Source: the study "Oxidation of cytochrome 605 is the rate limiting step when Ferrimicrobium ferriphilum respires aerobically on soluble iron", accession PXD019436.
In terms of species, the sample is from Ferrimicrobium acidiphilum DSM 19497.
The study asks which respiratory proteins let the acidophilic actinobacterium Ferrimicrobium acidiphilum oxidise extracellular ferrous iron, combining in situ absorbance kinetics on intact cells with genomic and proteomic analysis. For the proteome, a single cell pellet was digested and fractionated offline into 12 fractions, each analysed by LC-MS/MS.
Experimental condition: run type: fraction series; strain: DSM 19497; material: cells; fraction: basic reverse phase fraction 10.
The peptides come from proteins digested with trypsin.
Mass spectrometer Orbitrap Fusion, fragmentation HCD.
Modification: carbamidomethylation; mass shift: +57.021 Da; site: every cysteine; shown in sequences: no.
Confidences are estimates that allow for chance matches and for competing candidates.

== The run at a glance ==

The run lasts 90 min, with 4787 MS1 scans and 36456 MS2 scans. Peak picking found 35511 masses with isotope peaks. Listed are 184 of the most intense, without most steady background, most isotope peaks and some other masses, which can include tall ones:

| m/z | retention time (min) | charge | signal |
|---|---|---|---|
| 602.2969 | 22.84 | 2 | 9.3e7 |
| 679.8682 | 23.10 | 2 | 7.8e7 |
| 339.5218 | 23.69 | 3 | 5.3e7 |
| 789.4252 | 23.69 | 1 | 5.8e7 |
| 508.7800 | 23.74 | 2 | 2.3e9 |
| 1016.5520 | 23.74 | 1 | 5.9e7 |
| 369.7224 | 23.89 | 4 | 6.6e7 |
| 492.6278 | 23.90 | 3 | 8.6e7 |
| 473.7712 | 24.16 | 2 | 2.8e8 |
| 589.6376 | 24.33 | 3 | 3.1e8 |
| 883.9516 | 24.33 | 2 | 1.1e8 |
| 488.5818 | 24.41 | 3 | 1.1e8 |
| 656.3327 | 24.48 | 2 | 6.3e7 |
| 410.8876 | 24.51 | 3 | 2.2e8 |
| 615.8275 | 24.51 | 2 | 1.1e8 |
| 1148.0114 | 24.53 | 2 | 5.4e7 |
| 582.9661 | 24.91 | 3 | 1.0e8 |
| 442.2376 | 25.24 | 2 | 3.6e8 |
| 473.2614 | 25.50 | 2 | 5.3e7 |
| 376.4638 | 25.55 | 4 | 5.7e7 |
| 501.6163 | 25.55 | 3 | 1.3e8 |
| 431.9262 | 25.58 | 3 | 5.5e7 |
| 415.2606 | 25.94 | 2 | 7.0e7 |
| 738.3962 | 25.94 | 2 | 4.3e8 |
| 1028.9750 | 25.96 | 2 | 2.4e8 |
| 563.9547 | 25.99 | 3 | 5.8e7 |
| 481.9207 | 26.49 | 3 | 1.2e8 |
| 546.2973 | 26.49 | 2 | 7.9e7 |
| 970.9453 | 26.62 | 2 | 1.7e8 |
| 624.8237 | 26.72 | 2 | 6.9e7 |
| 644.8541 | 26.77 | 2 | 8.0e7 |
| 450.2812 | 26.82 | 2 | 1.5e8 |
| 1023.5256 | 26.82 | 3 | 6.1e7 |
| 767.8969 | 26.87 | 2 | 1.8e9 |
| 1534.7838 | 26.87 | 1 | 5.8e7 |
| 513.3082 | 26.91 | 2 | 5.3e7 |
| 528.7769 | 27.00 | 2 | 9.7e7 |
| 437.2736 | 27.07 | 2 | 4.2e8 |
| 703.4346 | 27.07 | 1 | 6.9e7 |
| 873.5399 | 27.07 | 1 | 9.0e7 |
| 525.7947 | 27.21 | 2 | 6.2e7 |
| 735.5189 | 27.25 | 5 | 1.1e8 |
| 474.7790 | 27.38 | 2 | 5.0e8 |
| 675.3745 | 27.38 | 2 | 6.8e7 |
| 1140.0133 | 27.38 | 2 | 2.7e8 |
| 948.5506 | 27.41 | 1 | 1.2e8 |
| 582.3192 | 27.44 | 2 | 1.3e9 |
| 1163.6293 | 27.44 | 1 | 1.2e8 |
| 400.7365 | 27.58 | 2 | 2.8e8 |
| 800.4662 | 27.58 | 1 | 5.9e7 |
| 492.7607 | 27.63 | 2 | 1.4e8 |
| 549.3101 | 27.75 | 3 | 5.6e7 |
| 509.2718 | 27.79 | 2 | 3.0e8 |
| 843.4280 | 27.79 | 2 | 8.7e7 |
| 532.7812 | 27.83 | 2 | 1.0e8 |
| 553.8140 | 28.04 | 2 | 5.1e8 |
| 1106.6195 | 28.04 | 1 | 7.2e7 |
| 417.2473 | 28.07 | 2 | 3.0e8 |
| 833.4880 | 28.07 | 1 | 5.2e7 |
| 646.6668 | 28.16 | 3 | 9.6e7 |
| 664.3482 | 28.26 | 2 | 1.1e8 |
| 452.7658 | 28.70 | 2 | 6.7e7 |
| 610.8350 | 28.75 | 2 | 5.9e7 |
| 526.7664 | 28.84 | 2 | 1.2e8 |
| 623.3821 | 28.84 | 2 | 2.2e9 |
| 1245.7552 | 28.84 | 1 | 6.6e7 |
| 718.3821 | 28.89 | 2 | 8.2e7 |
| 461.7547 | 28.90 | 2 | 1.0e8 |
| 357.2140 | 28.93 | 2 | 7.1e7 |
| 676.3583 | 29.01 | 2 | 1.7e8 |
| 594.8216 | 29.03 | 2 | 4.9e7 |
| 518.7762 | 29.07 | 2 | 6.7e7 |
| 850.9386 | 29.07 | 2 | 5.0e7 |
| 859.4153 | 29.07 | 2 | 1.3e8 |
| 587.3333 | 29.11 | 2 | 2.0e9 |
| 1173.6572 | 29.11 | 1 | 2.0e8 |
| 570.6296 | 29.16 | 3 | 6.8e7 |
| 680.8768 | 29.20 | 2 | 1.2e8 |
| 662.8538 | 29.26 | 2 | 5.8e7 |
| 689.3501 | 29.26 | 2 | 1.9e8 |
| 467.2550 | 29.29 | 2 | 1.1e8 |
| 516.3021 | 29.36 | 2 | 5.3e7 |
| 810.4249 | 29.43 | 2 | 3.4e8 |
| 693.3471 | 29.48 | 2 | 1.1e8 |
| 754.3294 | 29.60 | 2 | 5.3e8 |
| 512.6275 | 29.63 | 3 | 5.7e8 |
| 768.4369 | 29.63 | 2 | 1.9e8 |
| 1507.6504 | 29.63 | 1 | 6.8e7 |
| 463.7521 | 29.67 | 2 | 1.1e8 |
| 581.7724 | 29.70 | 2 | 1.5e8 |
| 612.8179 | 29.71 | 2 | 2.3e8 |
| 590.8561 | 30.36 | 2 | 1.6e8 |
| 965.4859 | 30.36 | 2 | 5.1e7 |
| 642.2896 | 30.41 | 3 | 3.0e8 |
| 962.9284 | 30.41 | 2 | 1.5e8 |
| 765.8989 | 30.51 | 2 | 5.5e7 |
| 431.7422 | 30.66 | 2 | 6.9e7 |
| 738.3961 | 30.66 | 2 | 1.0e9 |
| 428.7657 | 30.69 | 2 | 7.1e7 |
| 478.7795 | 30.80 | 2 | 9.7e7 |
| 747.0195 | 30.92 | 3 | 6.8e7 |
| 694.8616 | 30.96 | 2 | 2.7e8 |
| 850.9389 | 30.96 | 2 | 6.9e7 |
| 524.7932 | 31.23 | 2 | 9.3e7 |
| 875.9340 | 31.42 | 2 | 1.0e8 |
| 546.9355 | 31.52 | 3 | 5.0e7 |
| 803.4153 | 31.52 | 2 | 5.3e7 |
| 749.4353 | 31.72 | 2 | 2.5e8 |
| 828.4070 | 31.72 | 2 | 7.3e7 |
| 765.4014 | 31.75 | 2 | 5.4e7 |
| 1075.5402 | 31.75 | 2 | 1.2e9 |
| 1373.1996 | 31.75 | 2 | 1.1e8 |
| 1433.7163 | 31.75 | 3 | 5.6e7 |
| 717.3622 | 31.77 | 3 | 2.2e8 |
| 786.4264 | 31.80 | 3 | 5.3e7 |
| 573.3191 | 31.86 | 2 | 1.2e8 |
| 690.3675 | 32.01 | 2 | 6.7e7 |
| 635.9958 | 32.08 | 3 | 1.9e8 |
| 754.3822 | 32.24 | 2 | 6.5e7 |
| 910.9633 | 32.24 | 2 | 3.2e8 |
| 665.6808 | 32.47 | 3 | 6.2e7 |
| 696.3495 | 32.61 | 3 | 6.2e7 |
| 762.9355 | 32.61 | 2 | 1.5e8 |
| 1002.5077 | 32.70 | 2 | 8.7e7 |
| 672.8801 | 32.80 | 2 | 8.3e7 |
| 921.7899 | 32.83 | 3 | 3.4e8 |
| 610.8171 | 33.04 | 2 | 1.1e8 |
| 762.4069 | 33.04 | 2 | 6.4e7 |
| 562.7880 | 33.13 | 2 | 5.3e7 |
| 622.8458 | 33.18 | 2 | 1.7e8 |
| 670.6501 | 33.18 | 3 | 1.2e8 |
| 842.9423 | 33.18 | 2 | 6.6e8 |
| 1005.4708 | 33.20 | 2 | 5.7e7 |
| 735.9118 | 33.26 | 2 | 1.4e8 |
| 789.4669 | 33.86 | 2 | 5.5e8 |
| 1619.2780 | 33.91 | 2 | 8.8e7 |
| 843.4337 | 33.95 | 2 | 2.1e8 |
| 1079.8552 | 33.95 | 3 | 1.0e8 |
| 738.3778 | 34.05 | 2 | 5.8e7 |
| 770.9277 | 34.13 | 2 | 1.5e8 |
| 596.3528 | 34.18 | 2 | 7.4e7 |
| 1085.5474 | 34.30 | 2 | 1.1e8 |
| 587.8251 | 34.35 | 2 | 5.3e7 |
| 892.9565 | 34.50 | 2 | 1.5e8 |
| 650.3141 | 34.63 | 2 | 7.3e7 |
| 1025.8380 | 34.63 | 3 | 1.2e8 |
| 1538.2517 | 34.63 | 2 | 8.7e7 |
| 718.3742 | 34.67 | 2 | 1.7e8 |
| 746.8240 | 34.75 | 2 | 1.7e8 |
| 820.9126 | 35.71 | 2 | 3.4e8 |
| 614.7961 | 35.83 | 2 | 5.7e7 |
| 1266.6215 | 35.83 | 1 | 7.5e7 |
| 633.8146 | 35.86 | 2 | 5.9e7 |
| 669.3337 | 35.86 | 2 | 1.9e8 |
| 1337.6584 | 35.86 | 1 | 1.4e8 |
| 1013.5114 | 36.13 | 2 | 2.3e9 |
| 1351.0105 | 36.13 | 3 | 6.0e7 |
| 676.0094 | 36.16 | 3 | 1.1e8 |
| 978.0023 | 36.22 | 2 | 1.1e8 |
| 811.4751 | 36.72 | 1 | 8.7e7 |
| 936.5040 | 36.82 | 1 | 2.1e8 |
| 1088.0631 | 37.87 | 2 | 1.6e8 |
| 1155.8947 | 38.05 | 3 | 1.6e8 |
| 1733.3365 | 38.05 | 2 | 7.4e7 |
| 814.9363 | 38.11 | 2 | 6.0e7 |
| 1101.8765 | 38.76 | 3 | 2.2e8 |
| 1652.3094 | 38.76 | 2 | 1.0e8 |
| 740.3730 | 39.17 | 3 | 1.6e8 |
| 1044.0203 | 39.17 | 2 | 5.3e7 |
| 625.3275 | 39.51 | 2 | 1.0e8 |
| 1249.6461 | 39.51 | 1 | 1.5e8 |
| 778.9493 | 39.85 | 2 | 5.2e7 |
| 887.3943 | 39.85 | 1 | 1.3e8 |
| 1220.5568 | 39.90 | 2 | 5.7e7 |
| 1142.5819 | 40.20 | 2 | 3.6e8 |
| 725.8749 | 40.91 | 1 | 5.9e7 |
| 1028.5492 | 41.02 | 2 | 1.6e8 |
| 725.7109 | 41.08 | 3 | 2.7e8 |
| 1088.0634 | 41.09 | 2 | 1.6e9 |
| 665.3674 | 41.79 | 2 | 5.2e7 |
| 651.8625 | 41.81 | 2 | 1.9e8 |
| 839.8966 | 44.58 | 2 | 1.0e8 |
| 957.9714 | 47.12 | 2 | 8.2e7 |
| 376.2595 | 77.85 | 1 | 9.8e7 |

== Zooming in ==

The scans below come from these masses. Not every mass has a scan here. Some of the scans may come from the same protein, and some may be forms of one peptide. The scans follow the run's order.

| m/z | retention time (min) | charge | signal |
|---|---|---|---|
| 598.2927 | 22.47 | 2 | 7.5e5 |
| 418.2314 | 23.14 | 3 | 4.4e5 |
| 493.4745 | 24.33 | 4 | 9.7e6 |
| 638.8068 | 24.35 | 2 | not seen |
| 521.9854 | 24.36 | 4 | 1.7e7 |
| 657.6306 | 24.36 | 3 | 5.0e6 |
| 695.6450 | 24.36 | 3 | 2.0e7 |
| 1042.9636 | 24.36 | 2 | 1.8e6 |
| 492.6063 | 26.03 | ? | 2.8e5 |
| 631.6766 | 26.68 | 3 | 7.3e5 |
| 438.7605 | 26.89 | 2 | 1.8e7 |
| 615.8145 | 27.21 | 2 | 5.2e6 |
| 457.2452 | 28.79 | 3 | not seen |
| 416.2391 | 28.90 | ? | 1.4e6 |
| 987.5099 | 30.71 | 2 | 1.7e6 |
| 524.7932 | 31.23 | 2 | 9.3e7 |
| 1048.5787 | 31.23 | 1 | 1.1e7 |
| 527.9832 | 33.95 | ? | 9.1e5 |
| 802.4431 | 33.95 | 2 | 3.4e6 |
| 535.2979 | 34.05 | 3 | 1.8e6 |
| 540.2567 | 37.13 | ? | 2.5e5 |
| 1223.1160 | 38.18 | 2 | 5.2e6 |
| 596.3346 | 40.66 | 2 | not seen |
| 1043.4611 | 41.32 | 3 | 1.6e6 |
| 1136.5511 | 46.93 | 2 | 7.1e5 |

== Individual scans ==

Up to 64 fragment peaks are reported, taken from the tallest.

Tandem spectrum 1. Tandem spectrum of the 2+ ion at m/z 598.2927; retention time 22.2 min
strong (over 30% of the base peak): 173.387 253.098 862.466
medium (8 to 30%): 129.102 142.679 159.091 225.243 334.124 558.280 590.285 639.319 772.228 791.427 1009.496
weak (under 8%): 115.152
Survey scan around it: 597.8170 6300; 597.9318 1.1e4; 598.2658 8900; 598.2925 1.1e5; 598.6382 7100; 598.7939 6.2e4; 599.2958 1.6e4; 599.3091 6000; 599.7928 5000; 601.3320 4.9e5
Peptide matches: {"WM[Oxidation]AASQSLASK": "high"}
Ion assignments: y8 (791.427), y9 (862.466), y10 (1009.496), b2 (334.124), y1-H2O (129.102), imm. W (159.091)

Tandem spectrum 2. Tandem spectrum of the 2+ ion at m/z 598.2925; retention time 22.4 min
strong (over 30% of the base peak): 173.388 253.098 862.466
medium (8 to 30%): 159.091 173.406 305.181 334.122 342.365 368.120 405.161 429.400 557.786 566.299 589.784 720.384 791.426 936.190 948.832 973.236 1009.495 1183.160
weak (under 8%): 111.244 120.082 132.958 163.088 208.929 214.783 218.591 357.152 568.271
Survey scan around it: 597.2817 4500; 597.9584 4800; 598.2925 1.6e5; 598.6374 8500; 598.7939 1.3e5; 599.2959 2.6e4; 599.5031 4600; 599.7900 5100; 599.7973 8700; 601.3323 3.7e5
Same precursor as scan 1 and at about the same time. Recurring here: scan 1's b2, y8, y9 and y10.
Peptide matches: {"WM[Oxidation]AASQSLASK": "very high"}
Ion assignments: y3 (305.181), y7 (720.384), y8 (791.426), y9 (862.466), y10 (1009.495), b2 (334.122), b3 (405.161), precursor-NH3++ (589.784), imm. W (159.091)

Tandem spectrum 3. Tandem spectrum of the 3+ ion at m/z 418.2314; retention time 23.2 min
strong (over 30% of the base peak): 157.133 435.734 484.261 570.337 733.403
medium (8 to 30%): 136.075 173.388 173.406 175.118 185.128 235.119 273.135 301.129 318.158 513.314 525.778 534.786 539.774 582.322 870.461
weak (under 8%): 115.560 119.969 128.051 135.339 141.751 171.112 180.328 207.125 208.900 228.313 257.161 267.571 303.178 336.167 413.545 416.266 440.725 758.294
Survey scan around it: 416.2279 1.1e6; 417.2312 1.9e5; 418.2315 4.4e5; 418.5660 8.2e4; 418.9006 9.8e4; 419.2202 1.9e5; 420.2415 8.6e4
Peptide matches: {"ALTPHYGPLQR": "very high"}
Ion assignments: y1 (175.118), y2 (303.178), y3 (416.266), y4 (513.314), y4++ (257.161), y5 (570.337), y6 (733.403), y7 (870.461), y7++ (435.734), y8++ (484.261), y9++ (534.786), b2 (185.128), y9-H2O++ (525.778), y10-H2O++ (582.322), a2 (157.133), int. PH-CO (207.125), int. PH (235.119), int. HY-CO (273.135), int. HY (301.129), int. TPH-H2O (318.158), int. TPH (336.167), imm. Y (136.075)

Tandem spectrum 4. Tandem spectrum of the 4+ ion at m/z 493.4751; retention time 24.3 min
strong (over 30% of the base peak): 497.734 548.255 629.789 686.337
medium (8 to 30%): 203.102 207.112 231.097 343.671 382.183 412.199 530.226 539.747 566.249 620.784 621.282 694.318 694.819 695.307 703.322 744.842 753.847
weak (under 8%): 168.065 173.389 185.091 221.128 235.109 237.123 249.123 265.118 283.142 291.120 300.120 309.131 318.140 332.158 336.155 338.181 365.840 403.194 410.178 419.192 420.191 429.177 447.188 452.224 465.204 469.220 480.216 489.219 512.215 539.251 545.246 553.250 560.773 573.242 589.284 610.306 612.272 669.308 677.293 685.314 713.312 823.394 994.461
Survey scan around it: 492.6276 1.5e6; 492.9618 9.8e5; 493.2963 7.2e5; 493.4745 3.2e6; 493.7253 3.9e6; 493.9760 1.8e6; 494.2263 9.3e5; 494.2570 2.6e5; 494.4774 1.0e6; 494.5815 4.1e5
Peptide matches: {"TESFTFYTGNHPHNYR": "very high"}
Ion assignments: y2 (338.181), y3 (452.224), y4 (589.284), y5 (686.337), y5++ (343.671), y6 (823.394), y6++ (412.199), y7++ (469.220), y8 (994.461), y8++ (497.734), y8+++ (332.158), y9++ (548.255), y9+++ (365.840), y10++ (629.789), y10+++ (420.191), y11++ (703.322), y12++ (753.847), b2 (231.097), b5 (566.249), b6 (713.312), y5-NH3 (669.308), y9-H2O++ (539.251), y9-NH3++ (539.747), y10-H2O++ (620.784), y10-NH3++ (621.282), y11-H2O++ (694.318), y12-H2O++ (744.842), b3-H2O (300.120), b4-H2O (447.188), b6-H2O (695.307), a2 (203.102), a6 (685.314), precursor-NH3++++ (489.219), int. SF-CO (207.112), int. FT-CO (221.128), int. SF (235.109), int. YT-CO (237.123), int. FT (249.123), int. YT (265.118), int. GNH (309.131), int. SFT (336.155), int. TGNH (410.178), y11-H2O++ isotope (694.819)

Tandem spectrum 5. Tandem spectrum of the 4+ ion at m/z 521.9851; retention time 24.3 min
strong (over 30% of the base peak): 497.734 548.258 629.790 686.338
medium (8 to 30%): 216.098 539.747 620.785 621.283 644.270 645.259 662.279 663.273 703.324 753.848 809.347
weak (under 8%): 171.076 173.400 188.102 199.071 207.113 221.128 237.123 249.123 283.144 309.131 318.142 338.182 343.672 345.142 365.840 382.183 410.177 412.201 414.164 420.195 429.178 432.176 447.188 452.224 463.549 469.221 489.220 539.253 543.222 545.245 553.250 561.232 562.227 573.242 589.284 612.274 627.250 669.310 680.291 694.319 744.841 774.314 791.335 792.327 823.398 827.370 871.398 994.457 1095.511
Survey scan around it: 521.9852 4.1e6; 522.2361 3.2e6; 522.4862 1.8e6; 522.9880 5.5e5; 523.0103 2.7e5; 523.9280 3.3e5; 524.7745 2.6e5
Compared with scan 4, this peptide measures about 114.04 Da heavier. The two peak together, so the shorter may have broken off the longer in the ion source. Recurring here: that scan's y8, y8++, y9++, y9+++, y10++, y10+++, y11++ and y12++. Shifted by that mass: scan 4's b2 to 345.142 (b3 here), b5 to 680.291 (b6 here).
Peptide matches: {"NTESFTFYTGNHPHNYR": "very high"}
Ion assignments: y2 (338.182), y3 (452.224), y4 (589.284), y5 (686.338), y5++ (343.672), y6 (823.398), y6++ (412.201), y7++ (469.221), y8 (994.457), y8++ (497.734), y9 (1095.511), y9++ (548.258), y9+++ (365.840), y10++ (629.790), y10+++ (420.195), y11++ (703.324), y12++ (753.848), b2 (216.098), b3 (345.142), b4 (432.176), b6 (680.291), b14+++ (545.245), y5-NH3 (669.310), y8-NH3++ (489.220), y9-H2O++ (539.253), y9-NH3++ (539.747), y10-H2O++ (620.785), y10-NH3++ (621.283), y11-H2O++ (694.319), y12-H2O++ (744.841), b2-NH3 (199.071), b4-H2O (414.164), b5-H2O (561.232), b6-H2O (662.279), b7-H2O (809.347), a2 (188.102), int. FT-CO (221.128), int. FT (249.123), int. GNH (309.131), int. TGNH (410.177)

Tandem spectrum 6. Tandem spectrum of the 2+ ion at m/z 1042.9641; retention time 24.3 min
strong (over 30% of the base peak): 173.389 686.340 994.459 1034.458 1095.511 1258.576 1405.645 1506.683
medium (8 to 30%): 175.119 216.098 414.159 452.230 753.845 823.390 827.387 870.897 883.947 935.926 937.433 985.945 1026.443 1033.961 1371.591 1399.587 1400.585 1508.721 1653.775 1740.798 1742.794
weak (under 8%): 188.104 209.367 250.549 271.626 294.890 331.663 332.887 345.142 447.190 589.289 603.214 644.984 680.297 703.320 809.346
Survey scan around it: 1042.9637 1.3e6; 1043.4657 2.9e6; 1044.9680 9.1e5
Same neutral mass as scan 5, at another charge and at about the same time. The peaks in common include scan 5's y3, y4, y5, y6, y8, y9, y11++ and y12++.
Peptide matches: {"NTESFTFYTGNHPHNYR": "very high"}
Ion assignments: y1 (175.119), y3 (452.230), y4 (589.289), y5 (686.340), y6 (823.390), y7 (937.433), y8 (994.459), y9 (1095.511), y10 (1258.576), y11 (1405.645), y11++ (703.320), y12 (1506.683), y12++ (753.845), y13 (1653.775), y13++ (827.387), y14 (1740.798), y14++ (870.897), y16++ (985.945), b2 (216.098), b3 (345.142), b6 (680.297), b12 (1399.587), b4-H2O (414.159), b7-H2O (809.346), a2 (188.104), precursor-H2O++ (1033.961), precursor-NH3++ (1034.458), b12 isotope (1400.585)

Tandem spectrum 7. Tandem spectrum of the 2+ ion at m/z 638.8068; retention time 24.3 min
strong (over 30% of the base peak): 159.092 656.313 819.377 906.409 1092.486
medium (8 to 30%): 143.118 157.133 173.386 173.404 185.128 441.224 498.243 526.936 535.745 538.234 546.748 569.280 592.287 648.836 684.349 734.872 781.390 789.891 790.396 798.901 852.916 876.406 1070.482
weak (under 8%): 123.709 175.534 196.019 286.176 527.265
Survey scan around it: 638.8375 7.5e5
Peptide matches: {"ALWSYSAGHER": "very high"}
Ion assignments: y3 (441.224), y4 (498.243), y5 (569.280), y6 (656.313), y7 (819.377), y8 (906.409), y9 (1092.486), y9++ (546.748), b2 (185.128), y9-NH3++ (538.234), a2 (157.133), imm. W (159.092)

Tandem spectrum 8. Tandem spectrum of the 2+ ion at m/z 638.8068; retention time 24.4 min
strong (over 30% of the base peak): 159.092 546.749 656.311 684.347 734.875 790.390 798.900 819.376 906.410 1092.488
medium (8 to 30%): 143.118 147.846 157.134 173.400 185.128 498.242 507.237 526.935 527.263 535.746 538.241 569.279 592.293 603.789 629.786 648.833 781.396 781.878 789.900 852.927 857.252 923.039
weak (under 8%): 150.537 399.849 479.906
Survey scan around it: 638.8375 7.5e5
Same precursor as scan 7 and at about the same time. The peaks in common include scan 7's b2, y4, y5, y6, y7, y8, y9 and y9++.
Peptide matches: {"ALWSYSAGHER": "very high"}
Ion assignments: y4 (498.242), y5 (569.279), y6 (656.311), y7 (819.376), y8 (906.410), y9 (1092.488), y9++ (546.749), b2 (185.128), a2 (157.134), imm. W (159.092)

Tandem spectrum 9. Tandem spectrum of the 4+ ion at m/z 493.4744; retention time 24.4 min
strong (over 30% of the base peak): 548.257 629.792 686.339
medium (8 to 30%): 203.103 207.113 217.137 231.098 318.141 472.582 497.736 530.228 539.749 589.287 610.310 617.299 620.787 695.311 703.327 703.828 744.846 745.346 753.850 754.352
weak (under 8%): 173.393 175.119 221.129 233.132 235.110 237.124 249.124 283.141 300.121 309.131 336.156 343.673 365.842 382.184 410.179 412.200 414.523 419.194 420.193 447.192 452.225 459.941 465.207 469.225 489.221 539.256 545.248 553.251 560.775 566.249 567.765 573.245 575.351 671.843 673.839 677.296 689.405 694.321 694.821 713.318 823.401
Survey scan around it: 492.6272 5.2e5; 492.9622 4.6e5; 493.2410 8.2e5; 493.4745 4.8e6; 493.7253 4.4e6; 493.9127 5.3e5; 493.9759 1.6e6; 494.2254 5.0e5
The same precursor as scan 4 and at about the same time. Shared peaks include scan 4's y7++, y8++, y9++, y9+++, y10++, y10+++, y11++ and y12++.
Peptide matches: {"TESFTFYTGNHPHNYR": "very high"}
Ion assignments: y1 (175.119), y3 (452.225), y4 (589.287), y5 (686.339), y5++ (343.673), y6 (823.401), y6++ (412.200), y7++ (469.225), y8++ (497.736), y9++ (548.257), y9+++ (365.842), y10++ (629.792), y10+++ (420.193), y11++ (703.327), y12++ (753.850), b2 (231.098), b5 (566.249), b6 (713.318), b14+++ (545.248), y9-H2O++ (539.256), y9-NH3++ (539.749), y10-H2O++ (620.787), y11-H2O++ (694.321), y11-NH3++ (694.821), y12-H2O++ (744.846), y12-NH3++ (745.346), b3-H2O (300.121), b4-H2O (447.192), b6-H2O (695.311), a2 (203.103), precursor-NH3++++ (489.221), int. SF-CO (207.113), int. FT-CO (221.129), int. SF (235.110), int. FT (249.124), int. GNH (309.131), int. SFT (336.156), int. TGNH (410.179), y11++ isotope (703.828), y12++ isotope (754.352)

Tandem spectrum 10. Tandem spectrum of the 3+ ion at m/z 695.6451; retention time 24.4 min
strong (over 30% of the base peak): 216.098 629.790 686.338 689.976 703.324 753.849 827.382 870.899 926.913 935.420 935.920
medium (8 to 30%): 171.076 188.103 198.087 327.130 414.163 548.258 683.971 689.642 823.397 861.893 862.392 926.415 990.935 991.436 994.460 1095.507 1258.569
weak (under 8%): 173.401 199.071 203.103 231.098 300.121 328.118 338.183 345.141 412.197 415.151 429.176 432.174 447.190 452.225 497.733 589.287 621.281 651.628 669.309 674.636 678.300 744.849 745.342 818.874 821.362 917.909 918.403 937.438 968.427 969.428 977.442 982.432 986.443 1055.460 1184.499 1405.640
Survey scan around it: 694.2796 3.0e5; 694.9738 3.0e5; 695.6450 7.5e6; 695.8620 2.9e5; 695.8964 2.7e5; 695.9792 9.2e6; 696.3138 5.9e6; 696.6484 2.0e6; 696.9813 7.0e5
The same neutral mass as scan 6, at another charge and at about the same time. The peaks in common include that scan's y8, y9, y10, y11, y11++, y12++, y13++ and y14++.
Peptide matches: {"NTESFTFYTGNHPHNYR": "very high"}
Ion assignments: y2 (338.183), y3 (452.225), y4 (589.287), y5 (686.338), y6 (823.397), y6++ (412.197), y7 (937.438), y8 (994.460), y8++ (497.733), y9 (1095.507), y9++ (548.258), y10 (1258.569), y10++ (629.790), y11 (1405.640), y11++ (703.324), y12++ (753.849), y13++ (827.382), y14++ (870.899), y15++ (935.420), b2 (216.098), b3 (345.141), b4 (432.174), y5-NH3 (669.309), y8-NH3 (977.442), y10-NH3++ (621.281), y12-H2O++ (744.849), y12-NH3++ (745.342), y13-NH3++ (818.874), y14-H2O++ (861.893), y14-NH3++ (862.392), y15-H2O++ (926.415), y15-NH3++ (926.913), b2-H2O (198.087), b2-NH3 (199.071), b3-H2O (327.130), b3-NH3 (328.118), b4-H2O (414.163), b4-NH3 (415.151), a2 (188.103), precursor-H2O+++ (689.642), precursor-NH3+++ (689.976), int. TE-CO (203.103), int. TE (231.098), y15++ isotope (935.920)

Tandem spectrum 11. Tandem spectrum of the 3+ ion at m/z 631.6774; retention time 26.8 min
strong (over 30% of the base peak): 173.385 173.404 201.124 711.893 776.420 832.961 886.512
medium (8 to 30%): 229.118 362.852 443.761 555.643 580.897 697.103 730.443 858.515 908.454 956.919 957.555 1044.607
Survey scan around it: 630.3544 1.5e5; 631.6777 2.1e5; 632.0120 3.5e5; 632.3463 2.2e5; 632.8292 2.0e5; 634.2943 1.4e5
Peptide matches: {"DIIEAASHVAPGQTSLKR": "high"}
Ion assignments: y8 (886.512), y8++ (443.761), y9 (957.555), y14++ (711.893), y15++ (776.420), y16++ (832.961), y16+++ (555.643), b2 (229.118), a2 (201.124)

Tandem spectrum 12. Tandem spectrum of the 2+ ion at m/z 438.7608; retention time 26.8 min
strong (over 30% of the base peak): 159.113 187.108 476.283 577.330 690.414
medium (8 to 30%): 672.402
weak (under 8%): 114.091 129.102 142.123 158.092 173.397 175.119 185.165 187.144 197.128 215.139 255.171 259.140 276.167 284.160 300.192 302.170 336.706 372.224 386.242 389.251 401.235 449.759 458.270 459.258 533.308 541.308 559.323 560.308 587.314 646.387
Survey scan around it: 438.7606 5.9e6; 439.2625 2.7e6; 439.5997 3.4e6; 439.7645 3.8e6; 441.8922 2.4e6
Peptide matches: {"SVLTSLTR": "very high"}
Ion assignments: y1 (175.119), y2 (276.167), y3 (389.251), y4 (476.283), y5 (577.330), y6 (690.414), b2 (187.108), b3 (300.192), b4 (401.235), y1-NH3 (158.092), y2-NH3 (259.140), y3-NH3 (372.224), y4-H2O (458.270), y4-NH3 (459.258), y5-H2O (559.323), y5-NH3 (560.308), y6-H2O (672.402), y6-H2O++ (336.706), y7-H2O++ (386.242), a2 (159.113), int. LT-CO (187.144), int. LT-H2O (197.128), int. LT (215.139), int. LTS-H2O (284.160), int. LTS (302.170)

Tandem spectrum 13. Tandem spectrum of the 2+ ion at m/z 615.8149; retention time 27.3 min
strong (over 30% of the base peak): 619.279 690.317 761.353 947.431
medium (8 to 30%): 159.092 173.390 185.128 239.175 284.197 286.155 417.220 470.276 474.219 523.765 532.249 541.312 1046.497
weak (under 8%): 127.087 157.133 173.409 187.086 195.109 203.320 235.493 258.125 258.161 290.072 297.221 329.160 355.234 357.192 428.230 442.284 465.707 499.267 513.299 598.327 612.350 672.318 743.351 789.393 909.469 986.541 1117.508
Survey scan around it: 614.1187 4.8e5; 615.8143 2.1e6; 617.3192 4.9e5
Peptide matches: {"LAVWAASN[Deamidated]GNAR": "very high"}
Ion assignments: y4 (417.220), y5 (532.249), y6 (619.279), y7 (690.317), y8 (761.353), y9 (947.431), y9++ (474.219), y10 (1046.497), b2 (185.128), b3 (284.197), b4 (470.276), b5 (541.312), b6 (612.350), y9-NH3++ (465.707), a2 (157.133), a4 (442.284), int. WA (258.125), int. VW-CO (258.161), int. VW (286.155), int. WAA (329.160), int. AVW (357.192), int. AVWA (428.230), imm. W (159.092)

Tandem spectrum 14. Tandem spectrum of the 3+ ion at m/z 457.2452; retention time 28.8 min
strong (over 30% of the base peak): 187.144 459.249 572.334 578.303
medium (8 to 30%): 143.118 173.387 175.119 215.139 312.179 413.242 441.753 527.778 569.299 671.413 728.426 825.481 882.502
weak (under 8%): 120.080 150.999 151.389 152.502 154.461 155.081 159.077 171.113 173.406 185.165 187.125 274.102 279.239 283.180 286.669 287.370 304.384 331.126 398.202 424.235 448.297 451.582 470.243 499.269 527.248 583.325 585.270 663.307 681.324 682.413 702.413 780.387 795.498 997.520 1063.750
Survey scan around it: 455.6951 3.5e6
Peptide matches: {"TLTGDGPGVLFHR": "very high"}
Ion assignments: y1 (175.119), y2 (312.179), y3 (459.249), y4 (572.334), y4++ (286.669), y5 (671.413), y6 (728.426), y7 (825.481), y7++ (413.242), y8 (882.502), y8++ (441.753), y9 (997.520), y9++ (499.269), y10++ (527.778), y11++ (578.303), b2 (215.139), y11-H2O++ (569.299), b6-H2O (527.248), b8-H2O (681.324), b9-H2O (780.387), a2 (187.144), int. GP (155.081), int. TG (159.077), int. TGD (274.102), int. TGDG (331.126), imm. F (120.080)

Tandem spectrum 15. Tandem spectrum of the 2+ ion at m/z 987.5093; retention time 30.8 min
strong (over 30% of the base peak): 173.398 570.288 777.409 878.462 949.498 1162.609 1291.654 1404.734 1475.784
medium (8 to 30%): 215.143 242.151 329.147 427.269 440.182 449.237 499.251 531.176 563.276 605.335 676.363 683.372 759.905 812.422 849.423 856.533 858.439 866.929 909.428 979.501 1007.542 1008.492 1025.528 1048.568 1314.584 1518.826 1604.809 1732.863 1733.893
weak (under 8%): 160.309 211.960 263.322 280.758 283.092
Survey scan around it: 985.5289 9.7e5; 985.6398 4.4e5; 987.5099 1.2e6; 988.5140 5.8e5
Peptide matches: {"LQQEAIENVATTLNTSNK": "very high"}
Ion assignments: y4 (449.237), y5 (563.276), y6 (676.363), y7 (777.409), y8 (878.462), y9 (949.498), y10 (1048.568), y11 (1162.609), y12 (1291.654), y13 (1404.734), y14 (1475.784), y15 (1604.809), y16 (1732.863), y16++ (866.929), b2 (242.151), b4 (499.251), b5 (570.288), b6 (683.372), b7 (812.422), b9 (1025.528), y16-NH3++ (858.439), b8-NH3 (909.428), b9-NH3 (1008.492), int. QEA (329.147)

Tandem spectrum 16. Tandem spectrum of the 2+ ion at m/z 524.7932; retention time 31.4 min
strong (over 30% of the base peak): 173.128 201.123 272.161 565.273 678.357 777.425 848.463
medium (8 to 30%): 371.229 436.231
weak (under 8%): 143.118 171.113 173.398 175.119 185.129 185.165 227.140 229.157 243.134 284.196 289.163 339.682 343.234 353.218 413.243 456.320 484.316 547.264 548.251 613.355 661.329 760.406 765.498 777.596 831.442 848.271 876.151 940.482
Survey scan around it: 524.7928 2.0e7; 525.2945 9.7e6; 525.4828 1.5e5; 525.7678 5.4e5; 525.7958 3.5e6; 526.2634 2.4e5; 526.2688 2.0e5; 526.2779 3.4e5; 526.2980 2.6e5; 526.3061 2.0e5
Peptide matches: {"SLAVIEFNR": "very high"}
Ion assignments: y1 (175.119), y2 (289.163), y3 (436.231), y4 (565.273), y5 (678.357), y5++ (339.682), y6 (777.425), y7 (848.463), b2 (201.123), b3 (272.161), b4 (371.229), b5 (484.316), b6 (613.355), y4-H2O (547.264), y4-NH3 (548.251), y5-NH3 (661.329), y6-NH3 (760.406), y7-NH3 (831.442), b4-H2O (353.218), a2 (173.128), a4 (343.234), a5 (456.320), int. AV-CO (143.118), int. AV (171.113), int. LA (185.129), int. IE (243.134), int. LAV (284.196), int. AVIE (413.243)

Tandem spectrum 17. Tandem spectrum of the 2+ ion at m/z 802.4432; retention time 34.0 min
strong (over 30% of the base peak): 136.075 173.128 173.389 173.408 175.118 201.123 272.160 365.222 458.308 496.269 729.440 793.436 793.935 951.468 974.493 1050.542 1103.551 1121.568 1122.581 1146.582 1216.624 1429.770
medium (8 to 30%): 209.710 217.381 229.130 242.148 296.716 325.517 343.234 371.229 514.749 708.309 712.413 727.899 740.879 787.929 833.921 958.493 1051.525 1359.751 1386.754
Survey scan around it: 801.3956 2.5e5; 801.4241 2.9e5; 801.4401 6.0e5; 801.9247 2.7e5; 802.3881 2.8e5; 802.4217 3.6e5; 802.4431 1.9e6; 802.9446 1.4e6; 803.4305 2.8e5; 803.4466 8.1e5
Compared with scan 16, the neutral mass is about 555.30 Da heavier. Shared peaks include scan 16's b2, b3, b4 and y1.
Peptide matches: {"SLAVIEFN[Deamidated]RDIVAR": "very high"}
Ion assignments: y1 (175.118), y4 (458.308), y6 (729.440), y8++ (496.269), b2 (201.123), b3 (272.160), b4 (371.229), b10 (1146.582), b13 (1429.770), y2-NH3 (229.130), y6-NH3 (712.413), y8-NH3 (974.493), y9-NH3 (1103.551), y10-NH3 (1216.624), a2 (173.128), a4 (343.234), precursor-H2O++ (793.436), precursor-NH3++ (793.935)

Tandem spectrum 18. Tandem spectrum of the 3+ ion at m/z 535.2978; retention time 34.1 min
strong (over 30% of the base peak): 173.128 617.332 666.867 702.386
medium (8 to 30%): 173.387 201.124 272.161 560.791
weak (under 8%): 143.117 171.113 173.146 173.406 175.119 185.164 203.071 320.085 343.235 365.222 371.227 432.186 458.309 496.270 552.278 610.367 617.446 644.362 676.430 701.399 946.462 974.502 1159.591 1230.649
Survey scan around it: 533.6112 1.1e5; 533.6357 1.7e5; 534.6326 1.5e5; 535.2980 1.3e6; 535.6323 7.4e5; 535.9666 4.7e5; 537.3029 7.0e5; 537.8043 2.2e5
The same neutral mass as scan 17, at another charge and at about the same time. Recurring here: that scan's b2, b3, b4, y1, y4 and y8++.
Peptide matches: {"SLAVIEFN[Deamidated]RDIVAR": "very high"}
Ion assignments: y1 (175.119), y4 (458.309), y6++ (365.222), y8++ (496.270), y9++ (560.791), y10++ (617.332), y11++ (666.867), y12++ (702.386), b2 (201.124), b3 (272.161), b4 (371.227), y8-NH3 (974.502), y9-NH3++ (552.278), a2 (173.128), a4 (343.235), int. AV-CO (143.117), int. AV (171.113)

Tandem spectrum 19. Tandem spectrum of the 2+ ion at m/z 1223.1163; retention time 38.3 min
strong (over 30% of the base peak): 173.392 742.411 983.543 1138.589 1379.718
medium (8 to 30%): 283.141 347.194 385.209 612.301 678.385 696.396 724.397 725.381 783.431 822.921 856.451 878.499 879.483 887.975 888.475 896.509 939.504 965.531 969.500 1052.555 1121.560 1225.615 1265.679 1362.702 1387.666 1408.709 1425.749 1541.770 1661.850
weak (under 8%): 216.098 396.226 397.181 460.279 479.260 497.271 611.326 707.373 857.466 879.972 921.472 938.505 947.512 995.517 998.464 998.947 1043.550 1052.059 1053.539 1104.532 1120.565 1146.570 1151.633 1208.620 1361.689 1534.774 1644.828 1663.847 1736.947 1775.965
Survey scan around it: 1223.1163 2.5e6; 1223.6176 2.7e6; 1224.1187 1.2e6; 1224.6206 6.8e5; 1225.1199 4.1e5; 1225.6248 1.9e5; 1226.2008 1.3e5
Peptide matches: not identified

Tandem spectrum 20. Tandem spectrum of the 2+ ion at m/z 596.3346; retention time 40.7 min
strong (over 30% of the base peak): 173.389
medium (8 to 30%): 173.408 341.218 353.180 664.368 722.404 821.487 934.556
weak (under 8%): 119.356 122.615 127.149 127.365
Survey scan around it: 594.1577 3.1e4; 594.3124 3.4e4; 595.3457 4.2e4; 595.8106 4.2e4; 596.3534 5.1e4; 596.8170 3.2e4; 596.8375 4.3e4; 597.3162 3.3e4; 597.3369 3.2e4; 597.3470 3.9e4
Peptide matches: {"EQLVVELFSK": "high"}
Ion assignments: y6 (722.404), y7 (821.487), y8 (934.556), b3-H2O (353.180), int. QLV (341.218)

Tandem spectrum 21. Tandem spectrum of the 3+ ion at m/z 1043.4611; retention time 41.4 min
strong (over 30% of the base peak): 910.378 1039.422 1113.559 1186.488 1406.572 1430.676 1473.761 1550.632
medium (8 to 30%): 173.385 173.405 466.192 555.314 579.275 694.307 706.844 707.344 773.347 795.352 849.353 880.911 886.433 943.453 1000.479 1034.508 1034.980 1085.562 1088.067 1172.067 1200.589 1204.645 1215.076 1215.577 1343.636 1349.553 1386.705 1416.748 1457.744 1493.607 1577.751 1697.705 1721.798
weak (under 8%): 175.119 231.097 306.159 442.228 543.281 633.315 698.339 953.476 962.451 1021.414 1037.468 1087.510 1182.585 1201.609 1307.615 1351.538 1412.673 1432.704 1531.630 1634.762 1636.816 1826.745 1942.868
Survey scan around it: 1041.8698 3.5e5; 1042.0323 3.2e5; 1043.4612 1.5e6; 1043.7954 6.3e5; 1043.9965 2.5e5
Peptide matches: {"TELYHELGGLSTEFGSGYFEDTDLCMR isolated at M+1": "very high"}
Ion assignments: y1 (175.119), y2 (306.159), y3 (466.192), y4 (579.275), y5 (694.307), y6 (795.352), y7 (910.378), y8 (1039.422), y9 (1186.488), y10 (1349.553), y11 (1406.572), y12 (1493.607), y13 (1550.632), y14 (1697.705), y14++ (849.353), y15 (1826.745), b2 (231.097), b6 (773.347), b7 (886.433), b8 (943.453), b9 (1000.479), b10 (1113.559), b11 (1200.589), b13 (1430.676), b14 (1577.751), b15 (1634.762), b16 (1721.798), y8-H2O (1021.414), b11-H2O (1182.585), b13-H2O (1412.673), b13-H2O++ (706.844), b17-H2O++ (880.911), b18-H2O++ (962.451), a10 (1085.562), b13-H2O++ isotope (707.344)

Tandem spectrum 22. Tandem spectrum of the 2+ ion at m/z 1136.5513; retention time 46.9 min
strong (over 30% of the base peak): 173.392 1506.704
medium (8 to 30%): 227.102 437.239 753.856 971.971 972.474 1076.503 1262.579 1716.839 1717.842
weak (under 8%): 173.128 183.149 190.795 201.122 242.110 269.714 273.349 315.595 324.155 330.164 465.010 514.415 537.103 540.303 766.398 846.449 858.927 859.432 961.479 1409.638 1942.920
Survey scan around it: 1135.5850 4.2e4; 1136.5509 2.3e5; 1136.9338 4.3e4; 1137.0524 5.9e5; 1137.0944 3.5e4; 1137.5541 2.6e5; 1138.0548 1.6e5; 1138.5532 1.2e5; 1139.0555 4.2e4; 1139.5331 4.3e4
Peptide matches: {"SLEPEPIPFWDDNLEMALR": "very high"}
Ion assignments: y7 (846.449), y8 (961.479), y9 (1076.503), y10 (1262.579), y11 (1409.638), y12 (1506.704), y12++ (753.856), y14 (1716.839), y14++ (858.927), y16 (1942.920), y16++ (971.971), b2 (201.122), b3 (330.164), b7 (766.398), a2 (173.128), int. EP (227.102), int. PEP (324.155), int. PEPI (437.239), y14++ isotope (859.432), y16++ isotope (972.474), y14 isotope (1717.842)

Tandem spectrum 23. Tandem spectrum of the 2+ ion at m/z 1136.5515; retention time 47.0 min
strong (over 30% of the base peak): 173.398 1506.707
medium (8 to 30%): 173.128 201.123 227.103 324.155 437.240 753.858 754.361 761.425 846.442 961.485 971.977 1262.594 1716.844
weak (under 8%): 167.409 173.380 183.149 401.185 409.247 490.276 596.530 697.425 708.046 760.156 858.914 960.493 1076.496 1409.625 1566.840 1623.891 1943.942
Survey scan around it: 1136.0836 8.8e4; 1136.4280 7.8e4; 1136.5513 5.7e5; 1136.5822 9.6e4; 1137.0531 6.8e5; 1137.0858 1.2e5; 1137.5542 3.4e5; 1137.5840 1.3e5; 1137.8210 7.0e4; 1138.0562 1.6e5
The same precursor as scan 22 and at about the same time. Shared peaks include scan 22's y9, y10, y11, y12, y12++, y14, y14++ and y16++.
Peptide matches: {"SLEPEPIPFWDDNLEMALR": "very high"}
Ion assignments: y4 (490.276), y7 (846.442), y8 (961.485), y9 (1076.496), y10 (1262.594), y11 (1409.625), y12 (1506.707), y12++ (753.858), y14 (1716.844), y14++ (858.914), y16++ (971.977), b2 (201.123), a2 (173.128), int. EP (227.103), int. PEP (324.155), int. PEPI (437.240), y12++ isotope (754.361)

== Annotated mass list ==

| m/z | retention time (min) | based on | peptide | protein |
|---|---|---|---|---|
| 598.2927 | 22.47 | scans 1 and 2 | WM[Oxidation]AASQSLASK | rocA2 |
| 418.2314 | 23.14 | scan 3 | ALTPHYGPLQR | rocA2 |
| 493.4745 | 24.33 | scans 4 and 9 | TESFTFYTGNHPHNYR | Uncharacterized protein (A0A0D8FU75) |
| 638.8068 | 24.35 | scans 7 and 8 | ALWSYSAGHER | wbbL3 |
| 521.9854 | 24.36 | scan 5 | NTESFTFYTGNHPHNYR | Uncharacterized protein (A0A0D8FU75) |
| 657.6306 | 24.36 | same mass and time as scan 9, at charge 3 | TESFTFYTGNHPHNYR | Uncharacterized protein (A0A0D8FU75) |
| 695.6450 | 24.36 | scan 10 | NTESFTFYTGNHPHNYR | Uncharacterized protein (A0A0D8FU75) |
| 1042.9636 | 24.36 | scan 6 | NTESFTFYTGNHPHNYR | Uncharacterized protein (A0A0D8FU75) |
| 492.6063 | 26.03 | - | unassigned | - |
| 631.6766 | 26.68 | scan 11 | DIIEAASHVAPGQTSLKR | rocA2 |
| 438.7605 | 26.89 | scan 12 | SVLTSLTR | rocA2 |
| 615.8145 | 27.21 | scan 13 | LAVWAASN[Deamidated]GNAR | wbbL3 |
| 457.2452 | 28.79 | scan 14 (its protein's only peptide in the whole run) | TLTGDGPGVLFHR | sdhA (rests on one peptide) |
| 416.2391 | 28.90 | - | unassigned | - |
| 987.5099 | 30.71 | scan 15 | LQQEAIENVATTLNTSNK | rocA2 |
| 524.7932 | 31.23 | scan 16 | SLAVIEFNR | rpsD |
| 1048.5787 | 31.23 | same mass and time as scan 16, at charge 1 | SLAVIEFNR | rpsD |
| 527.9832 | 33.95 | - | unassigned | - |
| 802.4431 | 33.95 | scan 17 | SLAVIEFN[Deamidated]RDIVAR | rpsD |
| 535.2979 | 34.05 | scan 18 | SLAVIEFN[Deamidated]RDIVAR | rpsD |
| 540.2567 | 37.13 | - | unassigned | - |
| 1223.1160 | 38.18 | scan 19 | unassigned | - |
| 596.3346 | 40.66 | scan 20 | EQLVVELFSK | rpsD |
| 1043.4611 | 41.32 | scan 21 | TELYHELGGLSTEFGSGYFEDTDLCMR isolated at M+1 | wbbL3 |
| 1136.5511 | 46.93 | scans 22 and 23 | SLEPEPIPFWDDNLEMALR | wbbL3 |

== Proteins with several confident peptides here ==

- Scans 1, 2, 3, 11, 12 and 15: 5 peptides of L-glutamate gamma-semialdehyde dehydrogenase (rocA2, A0A0D8FUP3). These scans cover residues 87-97, 103-110, 198-208, 478-495 and 723-740 of its 984 residues.
- Scans 4, 5, 6, 9 and 10: 2 peptides of Uncharacterized protein (FEAC_24950, A0A0D8FU75). These scans cover residues 177-193 of its 226 residues.
- Scans 7, 8, 13, 21, 22 and 23: 4 peptides of N-acetylglucosaminyl-diphospho-decaprenol L-rhamnosyltransferase (wbbL3, A0A0D8FVD5). These scans cover residues 58-69, 116-134, 310-336 and 747-757 of its 779 residues.
- Scans 16, 17, 18 and 20: 3 peptides of Small ribosomal subunit protein uS4 (rpsD, A0A0D8FYR5). These scans cover residues 154-167 and 199-208 of its 208 residues.